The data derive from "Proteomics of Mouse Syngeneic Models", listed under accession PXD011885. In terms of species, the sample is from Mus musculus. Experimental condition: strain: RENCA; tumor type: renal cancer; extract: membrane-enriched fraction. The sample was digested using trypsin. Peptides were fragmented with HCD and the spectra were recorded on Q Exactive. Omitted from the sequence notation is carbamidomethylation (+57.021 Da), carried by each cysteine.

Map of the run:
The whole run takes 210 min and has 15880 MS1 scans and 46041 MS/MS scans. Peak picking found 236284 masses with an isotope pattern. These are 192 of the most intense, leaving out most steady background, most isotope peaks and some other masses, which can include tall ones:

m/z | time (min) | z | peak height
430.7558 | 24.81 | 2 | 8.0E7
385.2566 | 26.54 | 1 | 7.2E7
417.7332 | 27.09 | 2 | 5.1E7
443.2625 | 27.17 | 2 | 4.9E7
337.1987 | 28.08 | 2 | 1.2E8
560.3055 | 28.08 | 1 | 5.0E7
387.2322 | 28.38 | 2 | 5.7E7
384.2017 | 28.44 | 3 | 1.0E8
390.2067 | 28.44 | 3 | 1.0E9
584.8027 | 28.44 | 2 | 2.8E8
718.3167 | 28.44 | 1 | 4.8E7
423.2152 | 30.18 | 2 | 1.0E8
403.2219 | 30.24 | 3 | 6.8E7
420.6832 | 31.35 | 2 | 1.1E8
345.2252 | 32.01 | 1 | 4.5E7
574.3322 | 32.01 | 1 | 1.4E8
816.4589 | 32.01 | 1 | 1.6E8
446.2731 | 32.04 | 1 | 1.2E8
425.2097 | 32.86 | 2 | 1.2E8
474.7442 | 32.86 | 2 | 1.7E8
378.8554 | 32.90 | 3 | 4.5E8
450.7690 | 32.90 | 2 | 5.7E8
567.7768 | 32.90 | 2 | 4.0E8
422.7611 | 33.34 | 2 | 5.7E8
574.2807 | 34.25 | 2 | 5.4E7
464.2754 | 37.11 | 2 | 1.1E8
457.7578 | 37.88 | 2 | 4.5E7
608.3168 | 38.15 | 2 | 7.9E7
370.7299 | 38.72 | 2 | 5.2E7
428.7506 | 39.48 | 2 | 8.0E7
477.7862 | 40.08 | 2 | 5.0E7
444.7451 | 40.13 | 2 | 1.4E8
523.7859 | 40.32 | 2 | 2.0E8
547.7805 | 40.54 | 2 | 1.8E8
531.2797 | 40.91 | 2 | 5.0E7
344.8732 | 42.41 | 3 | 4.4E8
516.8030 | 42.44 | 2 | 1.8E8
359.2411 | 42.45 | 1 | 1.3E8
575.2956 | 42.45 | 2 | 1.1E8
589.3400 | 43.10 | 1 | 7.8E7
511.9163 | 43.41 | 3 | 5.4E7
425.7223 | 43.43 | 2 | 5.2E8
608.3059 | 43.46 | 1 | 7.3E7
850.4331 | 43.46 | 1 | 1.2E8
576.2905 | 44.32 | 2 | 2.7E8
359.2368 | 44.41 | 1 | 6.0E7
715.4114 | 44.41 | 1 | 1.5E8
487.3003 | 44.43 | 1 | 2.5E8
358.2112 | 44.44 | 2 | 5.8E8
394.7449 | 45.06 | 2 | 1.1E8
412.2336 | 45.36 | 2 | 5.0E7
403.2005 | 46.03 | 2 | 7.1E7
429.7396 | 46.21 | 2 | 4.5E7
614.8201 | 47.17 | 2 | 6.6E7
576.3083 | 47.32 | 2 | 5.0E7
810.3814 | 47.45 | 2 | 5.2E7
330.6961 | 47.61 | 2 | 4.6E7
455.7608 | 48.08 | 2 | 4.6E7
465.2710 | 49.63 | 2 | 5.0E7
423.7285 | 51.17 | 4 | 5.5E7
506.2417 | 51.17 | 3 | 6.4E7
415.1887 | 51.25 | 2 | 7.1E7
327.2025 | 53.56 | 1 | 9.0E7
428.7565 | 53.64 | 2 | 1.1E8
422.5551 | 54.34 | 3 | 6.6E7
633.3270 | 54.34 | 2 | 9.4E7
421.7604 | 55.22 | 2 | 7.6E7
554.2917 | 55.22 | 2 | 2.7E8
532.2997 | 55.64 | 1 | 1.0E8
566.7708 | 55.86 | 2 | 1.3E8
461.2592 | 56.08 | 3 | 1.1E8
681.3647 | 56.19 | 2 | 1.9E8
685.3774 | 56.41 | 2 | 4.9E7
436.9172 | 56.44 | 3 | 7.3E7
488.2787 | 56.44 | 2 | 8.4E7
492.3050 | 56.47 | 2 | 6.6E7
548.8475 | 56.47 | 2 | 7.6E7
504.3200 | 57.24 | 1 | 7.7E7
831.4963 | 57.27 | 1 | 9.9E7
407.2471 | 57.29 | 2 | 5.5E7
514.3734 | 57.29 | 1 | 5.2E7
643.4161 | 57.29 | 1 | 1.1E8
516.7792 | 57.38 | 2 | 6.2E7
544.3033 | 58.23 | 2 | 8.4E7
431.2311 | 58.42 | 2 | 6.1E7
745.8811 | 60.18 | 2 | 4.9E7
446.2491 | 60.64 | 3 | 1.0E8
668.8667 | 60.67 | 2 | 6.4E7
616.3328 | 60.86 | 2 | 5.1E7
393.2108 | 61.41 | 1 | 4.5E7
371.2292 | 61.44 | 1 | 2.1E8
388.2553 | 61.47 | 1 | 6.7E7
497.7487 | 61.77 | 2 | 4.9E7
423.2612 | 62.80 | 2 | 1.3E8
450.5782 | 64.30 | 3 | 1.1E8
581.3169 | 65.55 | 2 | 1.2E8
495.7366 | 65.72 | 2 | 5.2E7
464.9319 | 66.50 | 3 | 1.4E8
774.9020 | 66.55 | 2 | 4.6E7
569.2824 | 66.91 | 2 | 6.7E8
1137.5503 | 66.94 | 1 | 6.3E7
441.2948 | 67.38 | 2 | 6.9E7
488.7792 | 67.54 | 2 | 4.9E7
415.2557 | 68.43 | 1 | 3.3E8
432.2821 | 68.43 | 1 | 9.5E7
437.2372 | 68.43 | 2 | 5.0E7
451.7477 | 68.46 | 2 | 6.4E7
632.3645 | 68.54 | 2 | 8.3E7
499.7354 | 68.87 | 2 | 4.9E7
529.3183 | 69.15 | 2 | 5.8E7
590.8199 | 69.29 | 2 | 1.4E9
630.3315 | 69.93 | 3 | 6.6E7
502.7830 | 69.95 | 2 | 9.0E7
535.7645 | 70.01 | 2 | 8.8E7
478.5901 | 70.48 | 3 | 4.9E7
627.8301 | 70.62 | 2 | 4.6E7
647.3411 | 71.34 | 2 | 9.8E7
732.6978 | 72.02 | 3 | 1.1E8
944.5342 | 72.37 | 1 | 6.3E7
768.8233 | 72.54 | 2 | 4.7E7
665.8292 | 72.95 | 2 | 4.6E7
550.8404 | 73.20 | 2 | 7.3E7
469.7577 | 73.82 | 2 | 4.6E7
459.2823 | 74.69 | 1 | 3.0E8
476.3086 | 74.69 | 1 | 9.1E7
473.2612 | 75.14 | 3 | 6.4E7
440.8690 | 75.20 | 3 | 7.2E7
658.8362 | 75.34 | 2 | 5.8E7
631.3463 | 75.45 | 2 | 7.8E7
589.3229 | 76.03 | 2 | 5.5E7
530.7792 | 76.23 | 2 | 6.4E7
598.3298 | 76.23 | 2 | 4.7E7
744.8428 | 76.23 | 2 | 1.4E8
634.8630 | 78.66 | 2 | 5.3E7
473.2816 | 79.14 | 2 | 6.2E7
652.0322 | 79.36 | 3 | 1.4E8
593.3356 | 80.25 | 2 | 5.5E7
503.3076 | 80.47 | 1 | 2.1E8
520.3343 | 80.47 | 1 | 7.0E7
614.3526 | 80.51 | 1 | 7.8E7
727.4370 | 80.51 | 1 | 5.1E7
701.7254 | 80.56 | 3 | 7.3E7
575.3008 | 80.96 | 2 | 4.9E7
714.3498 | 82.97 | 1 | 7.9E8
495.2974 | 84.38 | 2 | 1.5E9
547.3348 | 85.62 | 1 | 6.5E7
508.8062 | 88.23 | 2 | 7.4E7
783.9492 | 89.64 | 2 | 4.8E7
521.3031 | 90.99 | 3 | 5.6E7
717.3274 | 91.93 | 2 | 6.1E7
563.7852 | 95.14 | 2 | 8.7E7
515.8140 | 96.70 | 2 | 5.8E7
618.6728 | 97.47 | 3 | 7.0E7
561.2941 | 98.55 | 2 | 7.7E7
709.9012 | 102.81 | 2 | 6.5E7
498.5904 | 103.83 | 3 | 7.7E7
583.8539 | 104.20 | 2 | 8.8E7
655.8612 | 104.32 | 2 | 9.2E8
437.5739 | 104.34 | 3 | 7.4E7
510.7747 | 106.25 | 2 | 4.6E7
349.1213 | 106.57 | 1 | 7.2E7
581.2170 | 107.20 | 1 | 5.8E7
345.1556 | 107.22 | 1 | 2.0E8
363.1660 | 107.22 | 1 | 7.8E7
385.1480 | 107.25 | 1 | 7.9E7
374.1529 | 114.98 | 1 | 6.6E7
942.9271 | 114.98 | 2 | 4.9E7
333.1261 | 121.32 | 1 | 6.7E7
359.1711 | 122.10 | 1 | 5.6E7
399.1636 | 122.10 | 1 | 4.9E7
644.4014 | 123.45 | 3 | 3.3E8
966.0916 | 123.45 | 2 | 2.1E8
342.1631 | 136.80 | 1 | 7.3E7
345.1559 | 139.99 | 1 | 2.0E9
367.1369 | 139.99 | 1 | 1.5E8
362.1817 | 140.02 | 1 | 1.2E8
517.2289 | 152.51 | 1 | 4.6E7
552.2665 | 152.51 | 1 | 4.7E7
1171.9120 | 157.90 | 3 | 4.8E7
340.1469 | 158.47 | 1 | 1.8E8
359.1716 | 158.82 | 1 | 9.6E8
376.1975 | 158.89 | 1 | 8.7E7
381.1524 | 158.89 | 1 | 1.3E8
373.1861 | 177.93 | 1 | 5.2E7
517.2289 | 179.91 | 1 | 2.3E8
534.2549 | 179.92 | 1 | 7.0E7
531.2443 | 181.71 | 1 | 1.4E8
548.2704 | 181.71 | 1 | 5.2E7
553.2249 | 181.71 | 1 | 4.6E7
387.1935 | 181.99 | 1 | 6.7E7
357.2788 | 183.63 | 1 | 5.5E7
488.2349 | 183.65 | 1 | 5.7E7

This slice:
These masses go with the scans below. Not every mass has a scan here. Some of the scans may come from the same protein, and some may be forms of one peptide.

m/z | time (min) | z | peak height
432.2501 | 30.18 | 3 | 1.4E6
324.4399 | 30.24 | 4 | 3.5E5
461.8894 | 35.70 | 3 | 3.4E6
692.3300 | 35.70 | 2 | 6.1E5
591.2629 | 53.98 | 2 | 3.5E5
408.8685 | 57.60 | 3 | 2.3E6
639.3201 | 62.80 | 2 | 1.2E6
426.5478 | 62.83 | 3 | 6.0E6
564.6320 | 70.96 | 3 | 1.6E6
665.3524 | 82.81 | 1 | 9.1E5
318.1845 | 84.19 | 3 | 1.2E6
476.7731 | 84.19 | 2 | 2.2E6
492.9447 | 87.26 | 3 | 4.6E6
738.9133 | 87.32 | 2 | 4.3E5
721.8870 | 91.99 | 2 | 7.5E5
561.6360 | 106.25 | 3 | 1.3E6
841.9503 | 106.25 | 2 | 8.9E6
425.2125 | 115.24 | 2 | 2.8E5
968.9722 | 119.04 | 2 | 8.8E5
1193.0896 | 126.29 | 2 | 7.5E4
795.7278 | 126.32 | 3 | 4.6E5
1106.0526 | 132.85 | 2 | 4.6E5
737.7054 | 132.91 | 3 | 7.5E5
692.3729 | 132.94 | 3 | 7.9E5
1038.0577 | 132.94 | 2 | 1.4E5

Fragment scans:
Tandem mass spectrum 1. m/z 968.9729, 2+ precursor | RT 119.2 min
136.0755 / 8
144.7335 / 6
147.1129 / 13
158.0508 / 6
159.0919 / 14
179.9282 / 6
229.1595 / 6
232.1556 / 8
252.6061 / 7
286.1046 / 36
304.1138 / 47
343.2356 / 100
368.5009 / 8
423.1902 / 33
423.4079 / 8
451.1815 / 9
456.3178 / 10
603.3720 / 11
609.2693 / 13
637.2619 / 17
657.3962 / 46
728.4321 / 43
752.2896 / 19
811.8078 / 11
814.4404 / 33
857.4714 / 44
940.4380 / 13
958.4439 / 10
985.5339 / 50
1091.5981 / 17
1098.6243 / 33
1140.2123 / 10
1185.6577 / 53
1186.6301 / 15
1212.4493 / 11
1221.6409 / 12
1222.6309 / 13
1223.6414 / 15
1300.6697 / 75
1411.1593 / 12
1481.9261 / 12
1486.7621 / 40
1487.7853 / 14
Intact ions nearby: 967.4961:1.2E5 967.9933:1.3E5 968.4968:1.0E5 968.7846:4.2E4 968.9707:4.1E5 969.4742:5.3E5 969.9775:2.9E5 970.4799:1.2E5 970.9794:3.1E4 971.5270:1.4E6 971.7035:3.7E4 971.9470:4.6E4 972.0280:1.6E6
Interpretation: TSDFWDSLQEASNLPVK (prob. 99%)
Fragment matches:
136.0755 / 8 = unassigned
144.7335 / 6 = unassigned
147.1129 / 13 = y1
158.0508 / 6 = unassigned
159.0919 / 14 = immonium W
179.9282 / 6 = unassigned
229.1595 / 6 = unassigned
232.1556 / 8 = unassigned
252.6061 / 7 = unassigned
286.1046 / 36 = b3-H2O
304.1138 / 47 = b3
343.2356 / 100 = y3
368.5009 / 8 = unassigned
423.1902 / 33 = a4
423.4079 / 8 = unassigned
451.1815 / 9 = b4
456.3178 / 10 = y4
603.3720 / 11 = unassigned
609.2693 / 13 = a5
637.2619 / 17 = b5
657.3962 / 46 = y6
728.4321 / 43 = y7
752.2896 / 19 = b6
811.8078 / 11 = unassigned
814.4404 / 33 = unassigned
857.4714 / 44 = y8
940.4380 / 13 = unassigned
958.4439 / 10 = unassigned
985.5339 / 50 = y9
1091.5981 / 17 = unassigned
1098.6243 / 33 = y10
1140.2123 / 10 = unassigned
1185.6577 / 53 = y11
1186.6301 / 15 = unassigned
1212.4493 / 11 = unassigned
1221.6409 / 12 = unassigned
1222.6309 / 13 = unassigned
1223.6414 / 15 = unassigned
1300.6697 / 75 = y12
1411.1593 / 12 = unassigned
1481.9261 / 12 = unassigned
1486.7621 / 40 = y13
1487.7853 / 14 = unassigned

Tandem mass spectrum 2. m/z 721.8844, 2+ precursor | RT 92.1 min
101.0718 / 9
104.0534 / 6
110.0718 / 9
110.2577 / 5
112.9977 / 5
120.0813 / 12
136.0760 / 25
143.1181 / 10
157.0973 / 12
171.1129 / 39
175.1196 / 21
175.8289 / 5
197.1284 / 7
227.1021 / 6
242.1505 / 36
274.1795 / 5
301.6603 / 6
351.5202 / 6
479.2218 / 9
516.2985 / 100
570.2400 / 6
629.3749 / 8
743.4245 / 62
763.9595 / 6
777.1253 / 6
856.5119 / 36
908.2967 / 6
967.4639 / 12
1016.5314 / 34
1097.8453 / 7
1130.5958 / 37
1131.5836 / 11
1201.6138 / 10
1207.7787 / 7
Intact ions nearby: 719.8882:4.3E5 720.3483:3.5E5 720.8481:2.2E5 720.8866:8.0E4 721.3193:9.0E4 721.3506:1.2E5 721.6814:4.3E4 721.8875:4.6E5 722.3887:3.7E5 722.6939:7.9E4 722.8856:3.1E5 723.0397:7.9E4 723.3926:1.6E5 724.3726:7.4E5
Interpretation: VAAANCINIPLMR (prob. 99%)
Fragment matches:
101.0718 / 9 = unassigned
104.0534 / 6 = immonium M
110.0718 / 9 = unassigned
110.2577 / 5 = unassigned
112.9977 / 5 = unassigned
120.0813 / 12 = unassigned
136.0760 / 25 = unassigned
143.1181 / 10 = a2
157.0973 / 12 = unassigned
171.1129 / 39 = b2
175.1196 / 21 = y1
175.8289 / 5 = unassigned
197.1284 / 7 = unassigned
227.1021 / 6 = unassigned
242.1505 / 36 = b3
274.1795 / 5 = unassigned
301.6603 / 6 = unassigned
351.5202 / 6 = unassigned
479.2218 / 9 = unassigned
516.2985 / 100 = y4
570.2400 / 6 = b6-NH3
629.3749 / 8 = y5
743.4245 / 62 = y6
763.9595 / 6 = unassigned
777.1253 / 6 = unassigned
856.5119 / 36 = y7
908.2967 / 6 = unassigned
967.4639 / 12 = unassigned
1016.5314 / 34 = y8
1097.8453 / 7 = unassigned
1130.5958 / 37 = y9
1131.5836 / 11 = unassigned
1201.6138 / 10 = y10
1207.7787 / 7 = unassigned

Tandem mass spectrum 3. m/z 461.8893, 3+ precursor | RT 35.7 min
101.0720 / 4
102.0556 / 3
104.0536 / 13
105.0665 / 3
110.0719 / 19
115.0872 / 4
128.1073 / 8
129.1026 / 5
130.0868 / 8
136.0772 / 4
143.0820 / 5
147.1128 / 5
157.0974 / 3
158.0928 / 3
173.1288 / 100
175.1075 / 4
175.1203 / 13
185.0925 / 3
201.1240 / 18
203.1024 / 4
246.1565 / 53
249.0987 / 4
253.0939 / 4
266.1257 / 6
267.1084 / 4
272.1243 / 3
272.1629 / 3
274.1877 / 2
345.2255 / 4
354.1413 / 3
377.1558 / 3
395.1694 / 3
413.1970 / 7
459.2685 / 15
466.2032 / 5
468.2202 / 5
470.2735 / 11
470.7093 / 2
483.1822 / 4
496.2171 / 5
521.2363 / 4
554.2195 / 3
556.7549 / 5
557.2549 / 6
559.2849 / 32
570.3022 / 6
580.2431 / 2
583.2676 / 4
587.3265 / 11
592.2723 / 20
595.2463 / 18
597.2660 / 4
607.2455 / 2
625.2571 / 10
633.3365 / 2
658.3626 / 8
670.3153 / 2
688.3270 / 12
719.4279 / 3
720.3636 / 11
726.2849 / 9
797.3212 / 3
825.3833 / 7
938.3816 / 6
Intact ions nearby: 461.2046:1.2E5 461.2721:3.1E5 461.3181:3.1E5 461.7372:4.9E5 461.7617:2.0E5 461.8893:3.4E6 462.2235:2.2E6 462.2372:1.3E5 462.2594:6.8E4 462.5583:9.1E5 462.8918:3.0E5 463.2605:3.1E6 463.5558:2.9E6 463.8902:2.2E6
Interpretation: SIAATDHEPTDAR (prob. 99%)
Fragment matches:
101.0720 / 4 = unassigned
102.0556 / 3 = immonium E
104.0536 / 13 = unassigned
105.0665 / 3 = unassigned
110.0719 / 19 = immonium H
115.0872 / 4 = int AA-CO
128.1073 / 8 = unassigned
129.1026 / 5 = unassigned
130.0868 / 8 = unassigned
136.0772 / 4 = unassigned
143.0820 / 5 = int AA
147.1128 / 5 = unassigned
157.0974 / 3 = unassigned
158.0928 / 3 = y1-NH3
173.1288 / 100 = a2
175.1075 / 4 = unassigned
175.1203 / 13 = y1
185.0925 / 3 = unassigned
201.1240 / 18 = b2
203.1024 / 4 = unassigned
246.1565 / 53 = y2
249.0987 / 4 = int HE-H2O
253.0939 / 4 = int DH
266.1257 / 6 = unassigned
267.1084 / 4 = int HE
272.1243 / 3 = unassigned
272.1629 / 3 = b3
274.1877 / 2 = unassigned
345.2255 / 4 = unassigned
354.1413 / 3 = int TDH
377.1558 / 3 = unassigned
395.1694 / 3 = unassigned
413.1970 / 7 = b8²⁺
459.2685 / 15 = unassigned
466.2032 / 5 = unassigned
468.2202 / 5 = unassigned
470.2735 / 11 = unassigned
470.7093 / 2 = y8²⁺
483.1822 / 4 = int TDHE
496.2171 / 5 = unassigned
521.2363 / 4 = y9²⁺
554.2195 / 3 = unassigned
556.7549 / 5 = y10²⁺
557.2549 / 6 = y10²⁺ iso1
559.2849 / 32 = y5
570.3022 / 6 = unassigned
580.2431 / 2 = unassigned
583.2676 / 4 = y11-H2O²⁺
587.3265 / 11 = unassigned
592.2723 / 20 = y11²⁺
595.2463 / 18 = unassigned
597.2660 / 4 = unassigned
607.2455 / 2 = unassigned
625.2571 / 10 = unassigned
633.3365 / 2 = unassigned
658.3626 / 8 = unassigned
670.3153 / 2 = y6-H2O
688.3270 / 12 = y6
719.4279 / 3 = unassigned
720.3636 / 11 = unassigned
726.2849 / 9 = unassigned
797.3212 / 3 = unassigned
825.3833 / 7 = b8
938.3816 / 6 = unassigned

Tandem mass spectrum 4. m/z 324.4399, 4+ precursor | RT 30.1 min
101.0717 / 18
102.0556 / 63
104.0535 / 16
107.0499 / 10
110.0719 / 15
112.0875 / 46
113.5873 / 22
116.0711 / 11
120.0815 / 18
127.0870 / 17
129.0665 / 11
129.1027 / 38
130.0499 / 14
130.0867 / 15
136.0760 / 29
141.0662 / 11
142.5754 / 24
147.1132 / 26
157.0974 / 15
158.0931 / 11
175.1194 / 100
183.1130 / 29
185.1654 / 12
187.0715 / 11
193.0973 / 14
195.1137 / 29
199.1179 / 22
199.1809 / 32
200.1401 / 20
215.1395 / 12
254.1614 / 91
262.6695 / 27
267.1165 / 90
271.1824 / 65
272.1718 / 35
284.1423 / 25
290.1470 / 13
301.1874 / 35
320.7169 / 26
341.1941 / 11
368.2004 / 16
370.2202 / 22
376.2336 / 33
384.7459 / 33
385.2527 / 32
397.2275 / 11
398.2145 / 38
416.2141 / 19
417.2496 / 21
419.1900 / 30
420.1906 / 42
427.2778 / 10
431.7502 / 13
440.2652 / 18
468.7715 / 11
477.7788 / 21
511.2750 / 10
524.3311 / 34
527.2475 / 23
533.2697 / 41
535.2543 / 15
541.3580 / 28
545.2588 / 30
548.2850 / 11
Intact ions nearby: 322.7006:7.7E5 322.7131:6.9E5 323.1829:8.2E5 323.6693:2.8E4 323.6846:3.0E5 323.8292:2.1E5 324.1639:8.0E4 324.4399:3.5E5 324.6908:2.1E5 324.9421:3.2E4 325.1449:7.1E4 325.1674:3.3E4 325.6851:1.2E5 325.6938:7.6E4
Interpretation: RPSGEQVPIRR (prob. 99%)
Fragment matches:
101.0717 / 18 = immonium Q
102.0556 / 63 = immonium E
104.0535 / 16 = unassigned
107.0499 / 10 = unassigned
110.0719 / 15 = unassigned
112.0875 / 46 = immonium R-NH3
113.5873 / 22 = unassigned
116.0711 / 11 = unassigned
120.0815 / 18 = unassigned
127.0870 / 17 = unassigned
129.0665 / 11 = unassigned
129.1027 / 38 = unassigned
130.0499 / 14 = unassigned
130.0867 / 15 = unassigned
136.0760 / 29 = unassigned
141.0662 / 11 = unassigned
142.5754 / 24 = unassigned
147.1132 / 26 = unassigned
157.0974 / 15 = unassigned
158.0931 / 11 = y1-NH3
175.1194 / 100 = y1
183.1130 / 29 = unassigned
185.1654 / 12 = unassigned
187.0715 / 11 = unassigned
193.0973 / 14 = unassigned
195.1137 / 29 = unassigned
199.1179 / 22 = unassigned
199.1809 / 32 = unassigned
200.1401 / 20 = unassigned
215.1395 / 12 = unassigned
254.1614 / 91 = b2
262.6695 / 27 = y4-NH3²⁺
267.1165 / 90 = unassigned
271.1824 / 65 = y4²⁺
272.1718 / 35 = unassigned
284.1423 / 25 = unassigned
290.1470 / 13 = unassigned
301.1874 / 35 = unassigned
320.7169 / 26 = y5²⁺
341.1941 / 11 = b3
368.2004 / 16 = unassigned
370.2202 / 22 = a4
376.2336 / 33 = y6-NH3²⁺
384.7459 / 33 = y6²⁺
385.2527 / 32 = unassigned
397.2275 / 11 = unassigned
398.2145 / 38 = b4
416.2141 / 19 = unassigned
417.2496 / 21 = unassigned
419.1900 / 30 = unassigned
420.1906 / 42 = unassigned
427.2778 / 10 = y3-NH3
431.7502 / 13 = unassigned
440.2652 / 18 = y7-H2O²⁺
468.7715 / 11 = y8-H2O²⁺
477.7788 / 21 = y8²⁺
511.2750 / 10 = unassigned
524.3311 / 34 = y4-NH3
527.2475 / 23 = unassigned
533.2697 / 41 = unassigned
535.2543 / 15 = unassigned
541.3580 / 28 = y4
545.2588 / 30 = unassigned
548.2850 / 11 = unassigned

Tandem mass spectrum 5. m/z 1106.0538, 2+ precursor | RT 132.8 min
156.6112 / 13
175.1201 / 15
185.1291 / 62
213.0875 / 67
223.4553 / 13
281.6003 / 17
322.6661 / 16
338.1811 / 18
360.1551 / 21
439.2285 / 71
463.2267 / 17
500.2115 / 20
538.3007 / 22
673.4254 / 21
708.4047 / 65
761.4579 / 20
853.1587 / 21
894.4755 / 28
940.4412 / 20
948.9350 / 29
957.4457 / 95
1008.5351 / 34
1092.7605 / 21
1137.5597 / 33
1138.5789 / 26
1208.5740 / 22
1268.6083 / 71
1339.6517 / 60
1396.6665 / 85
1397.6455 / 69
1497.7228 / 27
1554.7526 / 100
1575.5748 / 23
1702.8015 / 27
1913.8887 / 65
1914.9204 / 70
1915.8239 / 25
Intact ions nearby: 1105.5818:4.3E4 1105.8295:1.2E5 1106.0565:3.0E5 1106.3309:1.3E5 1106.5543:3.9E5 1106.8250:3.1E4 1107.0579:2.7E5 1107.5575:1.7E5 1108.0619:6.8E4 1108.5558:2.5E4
Interpretation: IAIPDFGTGAMENWGLVTYR (prob. 99%)
Fragment matches:
156.6112 / 13 = unassigned
175.1201 / 15 = y1
185.1291 / 62 = b2
213.0875 / 67 = int PD
223.4553 / 13 = unassigned
281.6003 / 17 = unassigned
322.6661 / 16 = unassigned
338.1811 / 18 = y2
360.1551 / 21 = int PDF
439.2285 / 71 = y3
463.2267 / 17 = unassigned
500.2115 / 20 = unassigned
538.3007 / 22 = y4
673.4254 / 21 = unassigned
708.4047 / 65 = y6
761.4579 / 20 = unassigned
853.1587 / 21 = unassigned
894.4755 / 28 = y7
940.4412 / 20 = unassigned
948.9350 / 29 = y17-NH3²⁺
957.4457 / 95 = y17²⁺
1008.5351 / 34 = y8
1092.7605 / 21 = unassigned
1137.5597 / 33 = y9
1138.5789 / 26 = unassigned
1208.5740 / 22 = unassigned
1268.6083 / 71 = y10
1339.6517 / 60 = y11
1396.6665 / 85 = y12
1397.6455 / 69 = unassigned
1497.7228 / 27 = y13
1554.7526 / 100 = y14
1575.5748 / 23 = unassigned
1702.8015 / 27 = unassigned
1913.8887 / 65 = y17
1914.9204 / 70 = unassigned
1915.8239 / 25 = unassigned

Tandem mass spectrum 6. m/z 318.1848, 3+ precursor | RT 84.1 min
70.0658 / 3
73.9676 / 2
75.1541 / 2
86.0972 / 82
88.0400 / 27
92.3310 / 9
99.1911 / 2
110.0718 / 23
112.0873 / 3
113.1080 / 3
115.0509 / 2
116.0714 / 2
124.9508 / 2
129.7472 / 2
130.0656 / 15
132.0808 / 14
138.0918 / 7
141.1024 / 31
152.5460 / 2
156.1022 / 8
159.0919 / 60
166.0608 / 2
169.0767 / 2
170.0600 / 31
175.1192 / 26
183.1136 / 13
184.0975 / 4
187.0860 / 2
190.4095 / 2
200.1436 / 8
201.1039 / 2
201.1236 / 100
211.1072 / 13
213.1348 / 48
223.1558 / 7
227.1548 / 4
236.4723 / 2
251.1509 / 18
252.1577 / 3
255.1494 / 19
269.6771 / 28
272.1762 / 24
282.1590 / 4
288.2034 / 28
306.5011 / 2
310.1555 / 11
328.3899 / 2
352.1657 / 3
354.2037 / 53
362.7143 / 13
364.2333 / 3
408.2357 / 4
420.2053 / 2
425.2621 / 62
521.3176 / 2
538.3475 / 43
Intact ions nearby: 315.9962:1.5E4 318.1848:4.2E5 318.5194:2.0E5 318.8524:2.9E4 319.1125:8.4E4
Interpretation: DLWLHIR (prob. 99%)
Fragment matches:
70.0658 / 3 = unassigned
73.9676 / 2 = unassigned
75.1541 / 2 = unassigned
86.0972 / 82 = immonium L/I
88.0400 / 27 = a1
92.3310 / 9 = unassigned
99.1911 / 2 = unassigned
110.0718 / 23 = immonium H
112.0873 / 3 = immonium R-NH3
113.1080 / 3 = unassigned
115.0509 / 2 = unassigned
116.0714 / 2 = unassigned
124.9508 / 2 = unassigned
129.7472 / 2 = unassigned
130.0656 / 15 = unassigned
132.0808 / 14 = unassigned
138.0918 / 7 = unassigned
141.1024 / 31 = unassigned
152.5460 / 2 = unassigned
156.1022 / 8 = unassigned
159.0919 / 60 = immonium W
166.0608 / 2 = unassigned
169.0767 / 2 = unassigned
170.0600 / 31 = unassigned
175.1192 / 26 = y1
183.1136 / 13 = unassigned
184.0975 / 4 = unassigned
187.0860 / 2 = unassigned
190.4095 / 2 = unassigned
200.1436 / 8 = unassigned
201.1039 / 2 = unassigned
201.1236 / 100 = a2
211.1072 / 13 = b2-H2O
213.1348 / 48 = y3²⁺
223.1558 / 7 = int LH-CO
227.1548 / 4 = unassigned
236.4723 / 2 = unassigned
251.1509 / 18 = int LH
252.1577 / 3 = unassigned
255.1494 / 19 = unassigned
269.6771 / 28 = y4²⁺
272.1762 / 24 = unassigned
282.1590 / 4 = unassigned
288.2034 / 28 = y2
306.5011 / 2 = unassigned
310.1555 / 11 = unassigned
328.3899 / 2 = unassigned
352.1657 / 3 = unassigned
354.2037 / 53 = y5-NH3²⁺
362.7143 / 13 = y5²⁺
364.2333 / 3 = int LHI
408.2357 / 4 = y3-NH3
420.2053 / 2 = unassigned
425.2621 / 62 = y3
521.3176 / 2 = y4-NH3
538.3475 / 43 = y4

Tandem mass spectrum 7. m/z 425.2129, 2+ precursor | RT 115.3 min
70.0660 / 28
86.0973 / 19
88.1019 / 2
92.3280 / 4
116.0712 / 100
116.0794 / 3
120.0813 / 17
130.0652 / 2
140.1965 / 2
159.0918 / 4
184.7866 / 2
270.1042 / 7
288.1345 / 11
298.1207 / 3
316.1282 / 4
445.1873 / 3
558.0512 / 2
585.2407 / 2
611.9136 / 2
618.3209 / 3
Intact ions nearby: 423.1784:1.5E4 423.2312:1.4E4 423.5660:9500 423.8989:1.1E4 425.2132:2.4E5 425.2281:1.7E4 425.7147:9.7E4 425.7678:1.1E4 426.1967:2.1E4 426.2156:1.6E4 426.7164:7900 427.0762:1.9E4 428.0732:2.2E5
Interpretation: EWFASLP (prob. 80%) / something else (prob. 20%)
Fragment matches:
70.0660 / 28 = immonium P
86.0973 / 19 = immonium L/I
88.1019 / 2 = unassigned
92.3280 / 4 = unassigned
116.0712 / 100 = y1
116.0794 / 3 = unassigned
120.0813 / 17 = immonium F
130.0652 / 2 = unassigned
140.1965 / 2 = unassigned
159.0918 / 4 = immonium W
184.7866 / 2 = unassigned
270.1042 / 7 = unassigned
288.1345 / 11 = a2
298.1207 / 3 = b2-H2O
316.1282 / 4 = b2
445.1873 / 3 = b3-H2O
558.0512 / 2 = unassigned
585.2407 / 2 = unassigned
611.9136 / 2 = unassigned
618.3209 / 3 = unassigned

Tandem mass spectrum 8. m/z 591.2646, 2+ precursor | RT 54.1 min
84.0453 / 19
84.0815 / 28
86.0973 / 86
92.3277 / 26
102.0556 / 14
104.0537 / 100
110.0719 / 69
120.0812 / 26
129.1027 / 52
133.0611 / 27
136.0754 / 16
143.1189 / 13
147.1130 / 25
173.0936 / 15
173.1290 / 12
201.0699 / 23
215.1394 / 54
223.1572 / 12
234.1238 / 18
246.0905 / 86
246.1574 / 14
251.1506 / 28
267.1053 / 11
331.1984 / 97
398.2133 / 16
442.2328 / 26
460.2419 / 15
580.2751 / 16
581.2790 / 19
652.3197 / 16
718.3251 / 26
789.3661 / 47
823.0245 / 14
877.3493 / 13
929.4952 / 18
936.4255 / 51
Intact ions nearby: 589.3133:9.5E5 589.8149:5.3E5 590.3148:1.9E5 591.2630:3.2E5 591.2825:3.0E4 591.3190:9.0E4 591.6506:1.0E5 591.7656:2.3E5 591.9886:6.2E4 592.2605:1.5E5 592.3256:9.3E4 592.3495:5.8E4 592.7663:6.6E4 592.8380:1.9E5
Interpretation: MNFAEEEPSK (prob. 99%)
Fragment matches:
84.0453 / 19 = immonium E-H2O
84.0815 / 28 = immonium K-NH3
86.0973 / 86 = unassigned
92.3277 / 26 = unassigned
102.0556 / 14 = immonium E
104.0537 / 100 = immonium M
110.0719 / 69 = unassigned
120.0812 / 26 = immonium F
129.1027 / 52 = y1-H2O
133.0611 / 27 = unassigned
136.0754 / 16 = unassigned
143.1189 / 13 = unassigned
147.1130 / 25 = y1
173.0936 / 15 = unassigned
173.1290 / 12 = unassigned
201.0699 / 23 = unassigned
215.1394 / 54 = unassigned
223.1572 / 12 = unassigned
234.1238 / 18 = unassigned
246.0905 / 86 = b2
246.1574 / 14 = unassigned
251.1506 / 28 = unassigned
267.1053 / 11 = unassigned
331.1984 / 97 = y3
398.2133 / 16 = unassigned
442.2328 / 26 = y4-H2O
460.2419 / 15 = y4
580.2751 / 16 = unassigned
581.2790 / 19 = unassigned
652.3197 / 16 = unassigned
718.3251 / 26 = y6
789.3661 / 47 = y7
823.0245 / 14 = unassigned
877.3493 / 13 = unassigned
929.4952 / 18 = unassigned
936.4255 / 51 = y8

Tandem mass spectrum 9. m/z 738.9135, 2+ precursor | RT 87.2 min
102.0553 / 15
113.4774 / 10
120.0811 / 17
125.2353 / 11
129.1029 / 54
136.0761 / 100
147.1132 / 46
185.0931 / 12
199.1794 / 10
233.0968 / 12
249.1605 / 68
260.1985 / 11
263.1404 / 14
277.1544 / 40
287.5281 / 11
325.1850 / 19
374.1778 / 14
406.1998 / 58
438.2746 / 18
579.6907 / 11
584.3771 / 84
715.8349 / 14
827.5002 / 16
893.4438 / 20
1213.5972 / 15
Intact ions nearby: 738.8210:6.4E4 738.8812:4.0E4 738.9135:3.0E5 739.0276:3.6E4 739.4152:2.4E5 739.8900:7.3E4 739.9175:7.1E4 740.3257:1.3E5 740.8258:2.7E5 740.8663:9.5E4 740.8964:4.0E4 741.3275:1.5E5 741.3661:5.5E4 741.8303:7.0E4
Interpretation: YLEMLKDPNIIK (prob. 99%)
Fragment matches:
102.0553 / 15 = immonium E
113.4774 / 10 = unassigned
120.0811 / 17 = unassigned
125.2353 / 11 = unassigned
129.1029 / 54 = y1-H2O
136.0761 / 100 = immonium Y
147.1132 / 46 = y1
185.0931 / 12 = unassigned
199.1794 / 10 = unassigned
233.0968 / 12 = unassigned
249.1605 / 68 = a2
260.1985 / 11 = y2
263.1404 / 14 = unassigned
277.1544 / 40 = b2
287.5281 / 11 = unassigned
325.1850 / 19 = int PNI
374.1778 / 14 = int LEM
406.1998 / 58 = b3
438.2746 / 18 = int PNII
579.6907 / 11 = unassigned
584.3771 / 84 = y5
715.8349 / 14 = unassigned
827.5002 / 16 = y7
893.4438 / 20 = b7
1213.5972 / 15 = unassigned

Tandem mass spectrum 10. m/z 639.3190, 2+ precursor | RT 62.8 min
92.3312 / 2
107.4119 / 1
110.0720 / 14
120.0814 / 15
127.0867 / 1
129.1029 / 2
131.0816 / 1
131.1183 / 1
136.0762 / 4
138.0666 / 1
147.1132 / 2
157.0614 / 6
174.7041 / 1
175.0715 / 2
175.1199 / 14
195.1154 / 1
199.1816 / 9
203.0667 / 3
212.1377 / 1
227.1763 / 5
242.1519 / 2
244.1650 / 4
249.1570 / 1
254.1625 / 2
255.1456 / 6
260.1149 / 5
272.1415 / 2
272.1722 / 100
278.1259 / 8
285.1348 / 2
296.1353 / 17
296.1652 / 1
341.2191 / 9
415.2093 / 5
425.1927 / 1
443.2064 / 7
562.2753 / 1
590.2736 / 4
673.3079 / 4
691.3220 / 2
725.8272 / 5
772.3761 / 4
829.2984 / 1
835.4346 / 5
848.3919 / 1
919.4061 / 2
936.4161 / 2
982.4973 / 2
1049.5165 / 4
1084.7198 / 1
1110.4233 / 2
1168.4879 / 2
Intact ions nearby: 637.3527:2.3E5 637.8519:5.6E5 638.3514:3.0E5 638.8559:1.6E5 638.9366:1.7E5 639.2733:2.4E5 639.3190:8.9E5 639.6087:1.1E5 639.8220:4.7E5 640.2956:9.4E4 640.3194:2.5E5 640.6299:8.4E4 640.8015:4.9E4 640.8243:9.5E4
Interpretation: ASHFFTVTDPR (prob. 99%)
Fragment matches:
92.3312 / 2 = unassigned
107.4119 / 1 = unassigned
110.0720 / 14 = immonium H
120.0814 / 15 = immonium F
127.0867 / 1 = unassigned
129.1029 / 2 = unassigned
131.0816 / 1 = a2
131.1183 / 1 = unassigned
136.0762 / 4 = unassigned
138.0666 / 1 = unassigned
147.1132 / 2 = unassigned
157.0614 / 6 = unassigned
174.7041 / 1 = unassigned
175.0715 / 2 = unassigned
175.1199 / 14 = y1
195.1154 / 1 = unassigned
199.1816 / 9 = unassigned
203.0667 / 3 = unassigned
212.1377 / 1 = unassigned
227.1763 / 5 = unassigned
242.1519 / 2 = unassigned
244.1650 / 4 = unassigned
249.1570 / 1 = unassigned
254.1625 / 2 = y2-H2O
255.1456 / 6 = y2-NH3
260.1149 / 5 = unassigned
272.1415 / 2 = unassigned
272.1722 / 100 = y2
278.1259 / 8 = b3-H2O
285.1348 / 2 = int HF
296.1353 / 17 = b3
296.1652 / 1 = unassigned
341.2191 / 9 = unassigned
415.2093 / 5 = a4
425.1927 / 1 = b4-H2O
443.2064 / 7 = b4
562.2753 / 1 = a5
590.2736 / 4 = b5
673.3079 / 4 = b6-H2O
691.3220 / 2 = b6
725.8272 / 5 = unassigned
772.3761 / 4 = b7-H2O
829.2984 / 1 = unassigned
835.4346 / 5 = y7
848.3919 / 1 = unassigned
919.4061 / 2 = unassigned
936.4161 / 2 = unassigned
982.4973 / 2 = y8
1049.5165 / 4 = unassigned
1084.7198 / 1 = unassigned
1110.4233 / 2 = unassigned
1168.4879 / 2 = unassigned

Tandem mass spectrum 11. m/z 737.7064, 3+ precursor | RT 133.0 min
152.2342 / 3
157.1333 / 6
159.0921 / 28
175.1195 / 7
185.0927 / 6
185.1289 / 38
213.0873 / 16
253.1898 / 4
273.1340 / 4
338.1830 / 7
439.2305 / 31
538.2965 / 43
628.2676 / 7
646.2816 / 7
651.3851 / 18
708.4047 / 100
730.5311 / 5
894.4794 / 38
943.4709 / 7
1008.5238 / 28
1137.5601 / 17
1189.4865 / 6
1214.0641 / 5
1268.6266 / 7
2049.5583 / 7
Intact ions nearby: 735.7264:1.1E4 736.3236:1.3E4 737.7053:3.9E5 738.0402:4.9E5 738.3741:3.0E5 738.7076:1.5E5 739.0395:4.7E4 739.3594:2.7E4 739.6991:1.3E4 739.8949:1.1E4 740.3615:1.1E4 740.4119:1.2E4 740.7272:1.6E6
The same neutral mass as scan 5, at another charge and at about the same time. Shared peaks include that scan's y2, y3, y4, y6, y7, y8, y9 and y10.
Interpretation: IAIPDFGTGAMENWGLVTYR (prob. 99%)
Fragment matches:
152.2342 / 3 = unassigned
157.1333 / 6 = a2
159.0921 / 28 = immonium W
175.1195 / 7 = y1
185.0927 / 6 = int PD-CO
185.1289 / 38 = b2
213.0873 / 16 = int PD
253.1898 / 4 = unassigned
273.1340 / 4 = unassigned
338.1830 / 7 = y2
439.2305 / 31 = y3
538.2965 / 43 = y4
628.2676 / 7 = unassigned
646.2816 / 7 = unassigned
651.3851 / 18 = y5
708.4047 / 100 = y6
730.5311 / 5 = unassigned
894.4794 / 38 = y7
943.4709 / 7 = b10
1008.5238 / 28 = y8
1137.5601 / 17 = y9
1189.4865 / 6 = unassigned
1214.0641 / 5 = unassigned
1268.6266 / 7 = y10
2049.5583 / 7 = unassigned

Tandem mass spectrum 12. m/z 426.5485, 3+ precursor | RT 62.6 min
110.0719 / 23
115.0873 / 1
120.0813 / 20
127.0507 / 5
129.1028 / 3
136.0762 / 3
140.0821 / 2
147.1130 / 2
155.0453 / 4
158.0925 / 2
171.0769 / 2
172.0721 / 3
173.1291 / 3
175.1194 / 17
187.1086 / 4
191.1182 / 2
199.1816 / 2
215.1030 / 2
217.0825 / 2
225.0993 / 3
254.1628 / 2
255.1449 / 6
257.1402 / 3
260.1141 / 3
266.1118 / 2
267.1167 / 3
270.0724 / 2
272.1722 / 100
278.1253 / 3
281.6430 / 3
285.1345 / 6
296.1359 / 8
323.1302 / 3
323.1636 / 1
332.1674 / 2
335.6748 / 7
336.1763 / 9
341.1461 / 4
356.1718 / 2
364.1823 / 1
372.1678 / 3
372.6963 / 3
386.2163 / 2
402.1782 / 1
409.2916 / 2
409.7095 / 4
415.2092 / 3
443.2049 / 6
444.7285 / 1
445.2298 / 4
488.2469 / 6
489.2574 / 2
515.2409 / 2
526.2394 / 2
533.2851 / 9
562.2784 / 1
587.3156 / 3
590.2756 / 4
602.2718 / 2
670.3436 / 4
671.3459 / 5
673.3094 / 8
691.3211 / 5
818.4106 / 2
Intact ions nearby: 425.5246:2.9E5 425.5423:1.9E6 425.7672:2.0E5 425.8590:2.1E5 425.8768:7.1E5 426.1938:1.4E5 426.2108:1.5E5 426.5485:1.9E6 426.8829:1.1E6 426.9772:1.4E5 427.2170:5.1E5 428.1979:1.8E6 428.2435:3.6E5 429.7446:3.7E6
The same neutral mass as scan 10, at another charge and at about the same time. The peaks in common include scan 10's b3, b4, b5, b6, y1 and y2.
Interpretation: ASHFFTVTDPR (prob. 99%)
Fragment matches:
110.0719 / 23 = immonium H
115.0873 / 1 = unassigned
120.0813 / 20 = immonium F
127.0507 / 5 = unassigned
129.1028 / 3 = unassigned
136.0762 / 3 = unassigned
140.0821 / 2 = unassigned
147.1130 / 2 = unassigned
155.0453 / 4 = unassigned
158.0925 / 2 = y1-NH3
171.0769 / 2 = unassigned
172.0721 / 3 = unassigned
173.1291 / 3 = unassigned
175.1194 / 17 = y1
187.1086 / 4 = unassigned
191.1182 / 2 = unassigned
199.1816 / 2 = unassigned
215.1030 / 2 = unassigned
217.0825 / 2 = int TD
225.0993 / 3 = int SH
254.1628 / 2 = y2-H2O
255.1449 / 6 = y2-NH3
257.1402 / 3 = int HF-CO
260.1141 / 3 = unassigned
266.1118 / 2 = unassigned
267.1167 / 3 = unassigned
270.0724 / 2 = unassigned
272.1722 / 100 = y2
278.1253 / 3 = b3-H2O
281.6430 / 3 = unassigned
285.1345 / 6 = int HF
296.1359 / 8 = b3
323.1302 / 3 = unassigned
323.1636 / 1 = unassigned
332.1674 / 2 = unassigned
335.6748 / 7 = unassigned
336.1763 / 9 = y6-NH3²⁺
341.1461 / 4 = unassigned
356.1718 / 2 = unassigned
364.1823 / 1 = unassigned
372.1678 / 3 = int SHF
372.6963 / 3 = unassigned
386.2163 / 2 = unassigned
402.1782 / 1 = unassigned
409.2916 / 2 = unassigned
409.7095 / 4 = y7-NH3²⁺
415.2092 / 3 = a4
443.2049 / 6 = b4
444.7285 / 1 = unassigned
445.2298 / 4 = unassigned
488.2469 / 6 = y4
489.2574 / 2 = unassigned
515.2409 / 2 = unassigned
526.2394 / 2 = unassigned
533.2851 / 9 = unassigned
562.2784 / 1 = a5
587.3156 / 3 = y5
590.2756 / 4 = b5
602.2718 / 2 = unassigned
670.3436 / 4 = unassigned
671.3459 / 5 = unassigned
673.3094 / 8 = b6-H2O
691.3211 / 5 = b6
818.4106 / 2 = y7-NH3

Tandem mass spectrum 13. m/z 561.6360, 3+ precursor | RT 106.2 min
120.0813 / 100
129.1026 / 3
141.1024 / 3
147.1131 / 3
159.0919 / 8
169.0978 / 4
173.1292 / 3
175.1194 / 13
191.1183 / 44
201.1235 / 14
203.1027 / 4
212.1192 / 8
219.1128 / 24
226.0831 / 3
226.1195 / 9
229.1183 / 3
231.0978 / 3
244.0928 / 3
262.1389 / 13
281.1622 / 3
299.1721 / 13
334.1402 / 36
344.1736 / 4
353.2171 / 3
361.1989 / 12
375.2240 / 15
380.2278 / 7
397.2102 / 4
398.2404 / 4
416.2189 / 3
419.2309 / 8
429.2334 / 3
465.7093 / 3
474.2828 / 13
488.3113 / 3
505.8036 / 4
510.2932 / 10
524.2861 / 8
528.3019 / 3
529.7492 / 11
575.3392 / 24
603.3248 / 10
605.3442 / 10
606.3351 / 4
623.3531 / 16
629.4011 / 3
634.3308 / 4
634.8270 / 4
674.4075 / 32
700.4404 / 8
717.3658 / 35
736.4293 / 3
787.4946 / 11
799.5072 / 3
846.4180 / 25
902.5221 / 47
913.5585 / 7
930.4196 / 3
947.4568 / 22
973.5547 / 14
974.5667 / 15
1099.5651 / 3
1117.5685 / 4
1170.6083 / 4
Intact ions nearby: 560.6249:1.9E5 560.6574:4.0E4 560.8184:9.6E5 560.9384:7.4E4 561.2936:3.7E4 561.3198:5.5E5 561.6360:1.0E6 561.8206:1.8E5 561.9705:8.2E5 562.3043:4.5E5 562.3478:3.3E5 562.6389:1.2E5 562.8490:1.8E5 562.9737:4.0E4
Interpretation: QGIVPAGLTENELWR (prob. 99%)
Fragment matches:
120.0813 / 100 = unassigned
129.1026 / 3 = unassigned
141.1024 / 3 = unassigned
147.1131 / 3 = unassigned
159.0919 / 8 = immonium W
169.0978 / 4 = unassigned
173.1292 / 3 = unassigned
175.1194 / 13 = y1
191.1183 / 44 = unassigned
201.1235 / 14 = unassigned
203.1027 / 4 = unassigned
212.1192 / 8 = unassigned
219.1128 / 24 = unassigned
226.0831 / 3 = unassigned
226.1195 / 9 = int PAG
229.1183 / 3 = unassigned
231.0978 / 3 = unassigned
244.0928 / 3 = unassigned
262.1389 / 13 = unassigned
281.1622 / 3 = b3-H2O
299.1721 / 13 = b3
334.1402 / 36 = unassigned
344.1736 / 4 = y2-NH3
353.2171 / 3 = unassigned
361.1989 / 12 = y2
375.2240 / 15 = unassigned
380.2278 / 7 = b4-H2O
397.2102 / 4 = unassigned
398.2404 / 4 = b4
416.2189 / 3 = unassigned
419.2309 / 8 = unassigned
429.2334 / 3 = unassigned
465.7093 / 3 = unassigned
474.2828 / 13 = y3
488.3113 / 3 = unassigned
505.8036 / 4 = unassigned
510.2932 / 10 = unassigned
524.2861 / 8 = unassigned
528.3019 / 3 = unassigned
529.7492 / 11 = unassigned
575.3392 / 24 = unassigned
603.3248 / 10 = y4
605.3442 / 10 = b7-H2O
606.3351 / 4 = unassigned
623.3531 / 16 = b7
629.4011 / 3 = unassigned
634.3308 / 4 = y11-H2O²⁺
634.8270 / 4 = y11-H2O²⁺ iso1
674.4075 / 32 = unassigned
700.4404 / 8 = unassigned
717.3658 / 35 = y5
736.4293 / 3 = b8
787.4946 / 11 = unassigned
799.5072 / 3 = unassigned
846.4180 / 25 = y6
902.5221 / 47 = unassigned
913.5585 / 7 = unassigned
930.4196 / 3 = unassigned
947.4568 / 22 = y7
973.5547 / 14 = unassigned
974.5667 / 15 = unassigned
1099.5651 / 3 = y9-H2O
1117.5685 / 4 = y9
1170.6083 / 4 = unassigned
Likely interfering peptide: FADIVSILDK (2+), giving y1 (147.1131) | b2 (219.1128) | y2 (262.1389) | b3 (334.1402) | y3 (375.2240) | y4 (488.3113) | y5 (575.3392) | y6 (674.4075) | y7 (787.4946) | y8 (902.5221) | y9 (973.5547)

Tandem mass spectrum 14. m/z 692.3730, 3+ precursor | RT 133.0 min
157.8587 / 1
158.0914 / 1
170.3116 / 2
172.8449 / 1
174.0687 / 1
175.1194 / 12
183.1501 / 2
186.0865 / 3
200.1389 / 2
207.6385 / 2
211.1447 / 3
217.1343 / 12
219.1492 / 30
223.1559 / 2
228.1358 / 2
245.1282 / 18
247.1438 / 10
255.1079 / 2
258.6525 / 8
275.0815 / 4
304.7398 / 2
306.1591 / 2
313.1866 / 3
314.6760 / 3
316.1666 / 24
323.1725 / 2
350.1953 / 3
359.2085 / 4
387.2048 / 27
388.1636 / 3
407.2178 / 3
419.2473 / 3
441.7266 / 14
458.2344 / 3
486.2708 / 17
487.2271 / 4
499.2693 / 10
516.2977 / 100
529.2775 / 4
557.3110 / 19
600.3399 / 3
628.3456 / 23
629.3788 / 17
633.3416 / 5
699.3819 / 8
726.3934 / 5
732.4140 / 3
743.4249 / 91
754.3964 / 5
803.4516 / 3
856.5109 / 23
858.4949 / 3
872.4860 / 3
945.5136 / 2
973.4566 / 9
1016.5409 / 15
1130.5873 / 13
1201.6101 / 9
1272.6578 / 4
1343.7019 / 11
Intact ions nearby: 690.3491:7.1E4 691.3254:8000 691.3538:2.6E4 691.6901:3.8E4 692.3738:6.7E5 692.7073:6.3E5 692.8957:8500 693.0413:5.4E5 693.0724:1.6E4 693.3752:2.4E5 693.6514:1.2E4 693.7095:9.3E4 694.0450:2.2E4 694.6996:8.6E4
Against scan 2, this peptide measures about 632.34 Da heavier. Recurring here: that scan's y1, y4, y5, y6, y7, y8, y9 and y10. Moved by the same mass: that scan's b2 to 803.4516 (b8 here).
Interpretation: FVPFAAVAAANCINIPLMR (prob. 99%)
Fragment matches:
157.8587 / 1 = unassigned
158.0914 / 1 = y1-NH3
170.3116 / 2 = unassigned
172.8449 / 1 = unassigned
174.0687 / 1 = unassigned
175.1194 / 12 = y1
183.1501 / 2 = int IP-CO
186.0865 / 3 = int AN
200.1389 / 2 = int IN-CO
207.6385 / 2 = unassigned
211.1447 / 3 = int IP
217.1343 / 12 = int PF-CO
219.1492 / 30 = a2
223.1559 / 2 = unassigned
228.1358 / 2 = int IN
245.1282 / 18 = int PF
247.1438 / 10 = b2
255.1079 / 2 = unassigned
258.6525 / 8 = y4²⁺
275.0815 / 4 = int NC
304.7398 / 2 = unassigned
306.1591 / 2 = y2
313.1866 / 3 = int AAVA
314.6760 / 3 = unassigned
316.1666 / 24 = int PFA
323.1725 / 2 = unassigned
350.1953 / 3 = unassigned
359.2085 / 4 = unassigned
387.2048 / 27 = int PFAA
388.1636 / 3 = int NCI
407.2178 / 3 = unassigned
419.2473 / 3 = y3
441.7266 / 14 = unassigned
458.2344 / 3 = unassigned
486.2708 / 17 = int PFAAV
487.2271 / 4 = unassigned
499.2693 / 10 = y4-NH3
516.2977 / 100 = y4
529.2775 / 4 = unassigned
557.3110 / 19 = int PFAAVA
600.3399 / 3 = unassigned
628.3456 / 23 = unassigned
629.3788 / 17 = y5
633.3416 / 5 = b6
699.3819 / 8 = unassigned
726.3934 / 5 = y6-NH3
732.4140 / 3 = b7
743.4249 / 91 = y6
754.3964 / 5 = unassigned
803.4516 / 3 = b8
856.5109 / 23 = y7
858.4949 / 3 = unassigned
872.4860 / 3 = unassigned
945.5136 / 2 = b10
973.4566 / 9 = unassigned
1016.5409 / 15 = y8
1130.5873 / 13 = y9
1201.6101 / 9 = y10
1272.6578 / 4 = y11
1343.7019 / 11 = y12

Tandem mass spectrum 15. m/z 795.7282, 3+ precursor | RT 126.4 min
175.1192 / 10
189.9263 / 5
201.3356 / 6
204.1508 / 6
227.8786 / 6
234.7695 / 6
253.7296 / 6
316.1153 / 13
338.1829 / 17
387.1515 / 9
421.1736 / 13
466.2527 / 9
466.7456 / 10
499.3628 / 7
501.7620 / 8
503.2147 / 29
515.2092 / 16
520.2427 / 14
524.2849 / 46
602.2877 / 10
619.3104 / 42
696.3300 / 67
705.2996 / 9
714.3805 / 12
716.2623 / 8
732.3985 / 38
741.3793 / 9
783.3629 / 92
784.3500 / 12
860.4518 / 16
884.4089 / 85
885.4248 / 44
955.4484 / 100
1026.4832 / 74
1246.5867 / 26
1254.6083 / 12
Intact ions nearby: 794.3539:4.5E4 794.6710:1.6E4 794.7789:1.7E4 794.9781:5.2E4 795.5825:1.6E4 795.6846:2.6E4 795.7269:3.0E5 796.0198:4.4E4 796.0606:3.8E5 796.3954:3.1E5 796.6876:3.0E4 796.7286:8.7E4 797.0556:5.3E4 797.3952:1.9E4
Interpretation: QEYVVIQAAEDLAATSGDSVYR (prob. 99%)
Fragment matches:
175.1192 / 10 = y1
189.9263 / 5 = unassigned
201.3356 / 6 = unassigned
204.1508 / 6 = unassigned
227.8786 / 6 = unassigned
234.7695 / 6 = unassigned
253.7296 / 6 = unassigned
316.1153 / 13 = int AED
338.1829 / 17 = y2
387.1515 / 9 = int AAED
421.1736 / 13 = b3
466.2527 / 9 = unassigned
466.7456 / 10 = unassigned
499.3628 / 7 = unassigned
501.7620 / 8 = unassigned
503.2147 / 29 = b4-NH3
515.2092 / 16 = unassigned
520.2427 / 14 = b4
524.2849 / 46 = y4
602.2877 / 10 = b5-NH3
619.3104 / 42 = b5
696.3300 / 67 = y6
705.2996 / 9 = unassigned
714.3805 / 12 = b6-H2O
716.2623 / 8 = unassigned
732.3985 / 38 = b6
741.3793 / 9 = unassigned
783.3629 / 92 = y7
784.3500 / 12 = unassigned
860.4518 / 16 = b7
884.4089 / 85 = y8
885.4248 / 44 = unassigned
955.4484 / 100 = y9
1026.4832 / 74 = y10
1246.5867 / 26 = b11
1254.6083 / 12 = y12

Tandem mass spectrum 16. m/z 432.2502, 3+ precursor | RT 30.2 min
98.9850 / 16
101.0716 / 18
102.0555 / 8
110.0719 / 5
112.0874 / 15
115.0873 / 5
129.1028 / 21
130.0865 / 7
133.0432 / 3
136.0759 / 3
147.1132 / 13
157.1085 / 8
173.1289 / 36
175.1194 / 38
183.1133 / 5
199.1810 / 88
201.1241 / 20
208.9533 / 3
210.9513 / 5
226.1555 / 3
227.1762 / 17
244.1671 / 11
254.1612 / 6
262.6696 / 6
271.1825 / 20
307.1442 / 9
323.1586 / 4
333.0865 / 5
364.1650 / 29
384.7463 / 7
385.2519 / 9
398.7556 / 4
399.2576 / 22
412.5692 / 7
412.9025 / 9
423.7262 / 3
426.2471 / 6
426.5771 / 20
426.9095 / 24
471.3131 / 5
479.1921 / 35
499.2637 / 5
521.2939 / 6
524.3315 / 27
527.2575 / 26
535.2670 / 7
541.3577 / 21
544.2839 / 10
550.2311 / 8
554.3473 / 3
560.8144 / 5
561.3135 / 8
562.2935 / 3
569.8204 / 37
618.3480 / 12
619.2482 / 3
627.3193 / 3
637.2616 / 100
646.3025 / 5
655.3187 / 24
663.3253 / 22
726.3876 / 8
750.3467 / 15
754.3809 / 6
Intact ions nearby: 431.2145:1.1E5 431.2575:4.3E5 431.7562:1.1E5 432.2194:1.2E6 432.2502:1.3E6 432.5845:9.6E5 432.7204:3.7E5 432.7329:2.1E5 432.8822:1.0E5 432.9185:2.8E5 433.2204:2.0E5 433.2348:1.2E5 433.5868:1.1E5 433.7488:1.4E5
Same neutral mass as scan 4, at another charge and at about the same time. The peaks in common include that scan's b2, y1, y4, y4²⁺ and y6²⁺.
Interpretation: RPSGEQVPIRR (prob. 99%)
Fragment matches:
98.9850 / 16 = unassigned
101.0716 / 18 = immonium Q
102.0555 / 8 = immonium E
110.0719 / 5 = unassigned
112.0874 / 15 = immonium R-NH3
115.0873 / 5 = unassigned
129.1028 / 21 = unassigned
130.0865 / 7 = unassigned
133.0432 / 3 = unassigned
136.0759 / 3 = unassigned
147.1132 / 13 = unassigned
157.1085 / 8 = y1-H2O
173.1289 / 36 = unassigned
175.1194 / 38 = y1
183.1133 / 5 = unassigned
199.1810 / 88 = unassigned
201.1241 / 20 = unassigned
208.9533 / 3 = unassigned
210.9513 / 5 = unassigned
226.1555 / 3 = unassigned
227.1762 / 17 = unassigned
244.1671 / 11 = unassigned
254.1612 / 6 = b2
262.6696 / 6 = y4-NH3²⁺
271.1825 / 20 = y4²⁺
307.1442 / 9 = unassigned
323.1586 / 4 = unassigned
333.0865 / 5 = unassigned
364.1650 / 29 = unassigned
384.7463 / 7 = y6²⁺
385.2519 / 9 = unassigned
398.7556 / 4 = unassigned
399.2576 / 22 = unassigned
412.5692 / 7 = unassigned
412.9025 / 9 = unassigned
423.7262 / 3 = unassigned
426.2471 / 6 = parent-H2O³⁺
426.5771 / 20 = parent-NH3³⁺
426.9095 / 24 = parent-NH3³⁺ iso1
471.3131 / 5 = unassigned
479.1921 / 35 = unassigned
499.2637 / 5 = a5
521.2939 / 6 = y9²⁺
524.3315 / 27 = y4-NH3
527.2575 / 26 = b5
535.2670 / 7 = unassigned
541.3577 / 21 = y4
544.2839 / 10 = unassigned
550.2311 / 8 = unassigned
554.3473 / 3 = unassigned
560.8144 / 5 = b10²⁺
561.3135 / 8 = unassigned
562.2935 / 3 = unassigned
569.8204 / 37 = y10²⁺
618.3480 / 12 = unassigned
619.2482 / 3 = unassigned
627.3193 / 3 = a6
637.2616 / 100 = unassigned
646.3025 / 5 = unassigned
655.3187 / 24 = b6
663.3253 / 22 = unassigned
726.3876 / 8 = a7
750.3467 / 15 = unassigned
754.3809 / 6 = b7

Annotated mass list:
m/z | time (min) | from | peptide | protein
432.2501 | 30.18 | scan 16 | RPSGEQVPIRR | Enpep
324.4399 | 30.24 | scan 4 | RPSGEQVPIRR | Enpep
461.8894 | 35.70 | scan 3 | SIAATDHEPTDAR | Enpep
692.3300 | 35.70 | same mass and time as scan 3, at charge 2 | SIAATDHEPTDAR | Enpep
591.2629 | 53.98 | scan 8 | MNFAEEEPSK | Enpep
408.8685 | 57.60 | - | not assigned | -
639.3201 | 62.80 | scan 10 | ASHFFTVTDPR | Sfxn1
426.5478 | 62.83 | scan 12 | ASHFFTVTDPR | Sfxn1
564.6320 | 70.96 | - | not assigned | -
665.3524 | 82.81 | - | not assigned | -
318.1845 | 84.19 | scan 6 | DLWLHIR | Enpep
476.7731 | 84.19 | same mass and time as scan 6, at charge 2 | DLWLHIR | Enpep
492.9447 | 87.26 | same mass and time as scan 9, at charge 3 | YLEMLKDPNIIK | Enpep
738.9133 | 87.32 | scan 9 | YLEMLKDPNIIK | Enpep
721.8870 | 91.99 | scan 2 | VAAANCINIPLMR | Sfxn1 (or a close relative)
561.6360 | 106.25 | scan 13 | QGIVPAGLTENELWR | Sfxn1
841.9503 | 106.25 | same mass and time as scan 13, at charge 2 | QGIVPAGLTENELWR | Sfxn1
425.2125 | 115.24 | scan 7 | EWFASLP (uncertain) | Enpep, if the peptide is right
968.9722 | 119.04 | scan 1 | TSDFWDSLQEASNLPVK | Enpep
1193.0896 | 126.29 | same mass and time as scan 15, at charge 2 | QEYVVIQAAEDLAATSGDSVYR | Enpep
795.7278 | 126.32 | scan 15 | QEYVVIQAAEDLAATSGDSVYR | Enpep
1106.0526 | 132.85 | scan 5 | IAIPDFGTGAMENWGLVTYR | Enpep
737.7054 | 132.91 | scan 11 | IAIPDFGTGAMENWGLVTYR | Enpep
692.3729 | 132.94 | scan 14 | FVPFAAVAAANCINIPLMR | Sfxn1 (or a close relative)
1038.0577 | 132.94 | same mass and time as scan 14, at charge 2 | FVPFAAVAAANCINIPLMR | Sfxn1 (or a close relative)

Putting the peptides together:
- Scans 1, 3, 4, 5, 6, 8, 9, 11, 15 and 16: 8 peptides of Glutamyl aminopeptidase (Enpep, P16406). These scans cover residues 1-10, 123-129, 141-151, 158-179, 208-220, 341-360, 508-524 and 826-837 of its 945 residues. Scan 7 may belong here too.
- Scans 2, 10, 12, 13 and 14: 4 peptides of Sideroflexin-1 (Sfxn1, Q99JR1). These scans cover residues 25-35, 56-70 and 179-197 of its 322 residues. 2 of the peptides could also come from a close relative.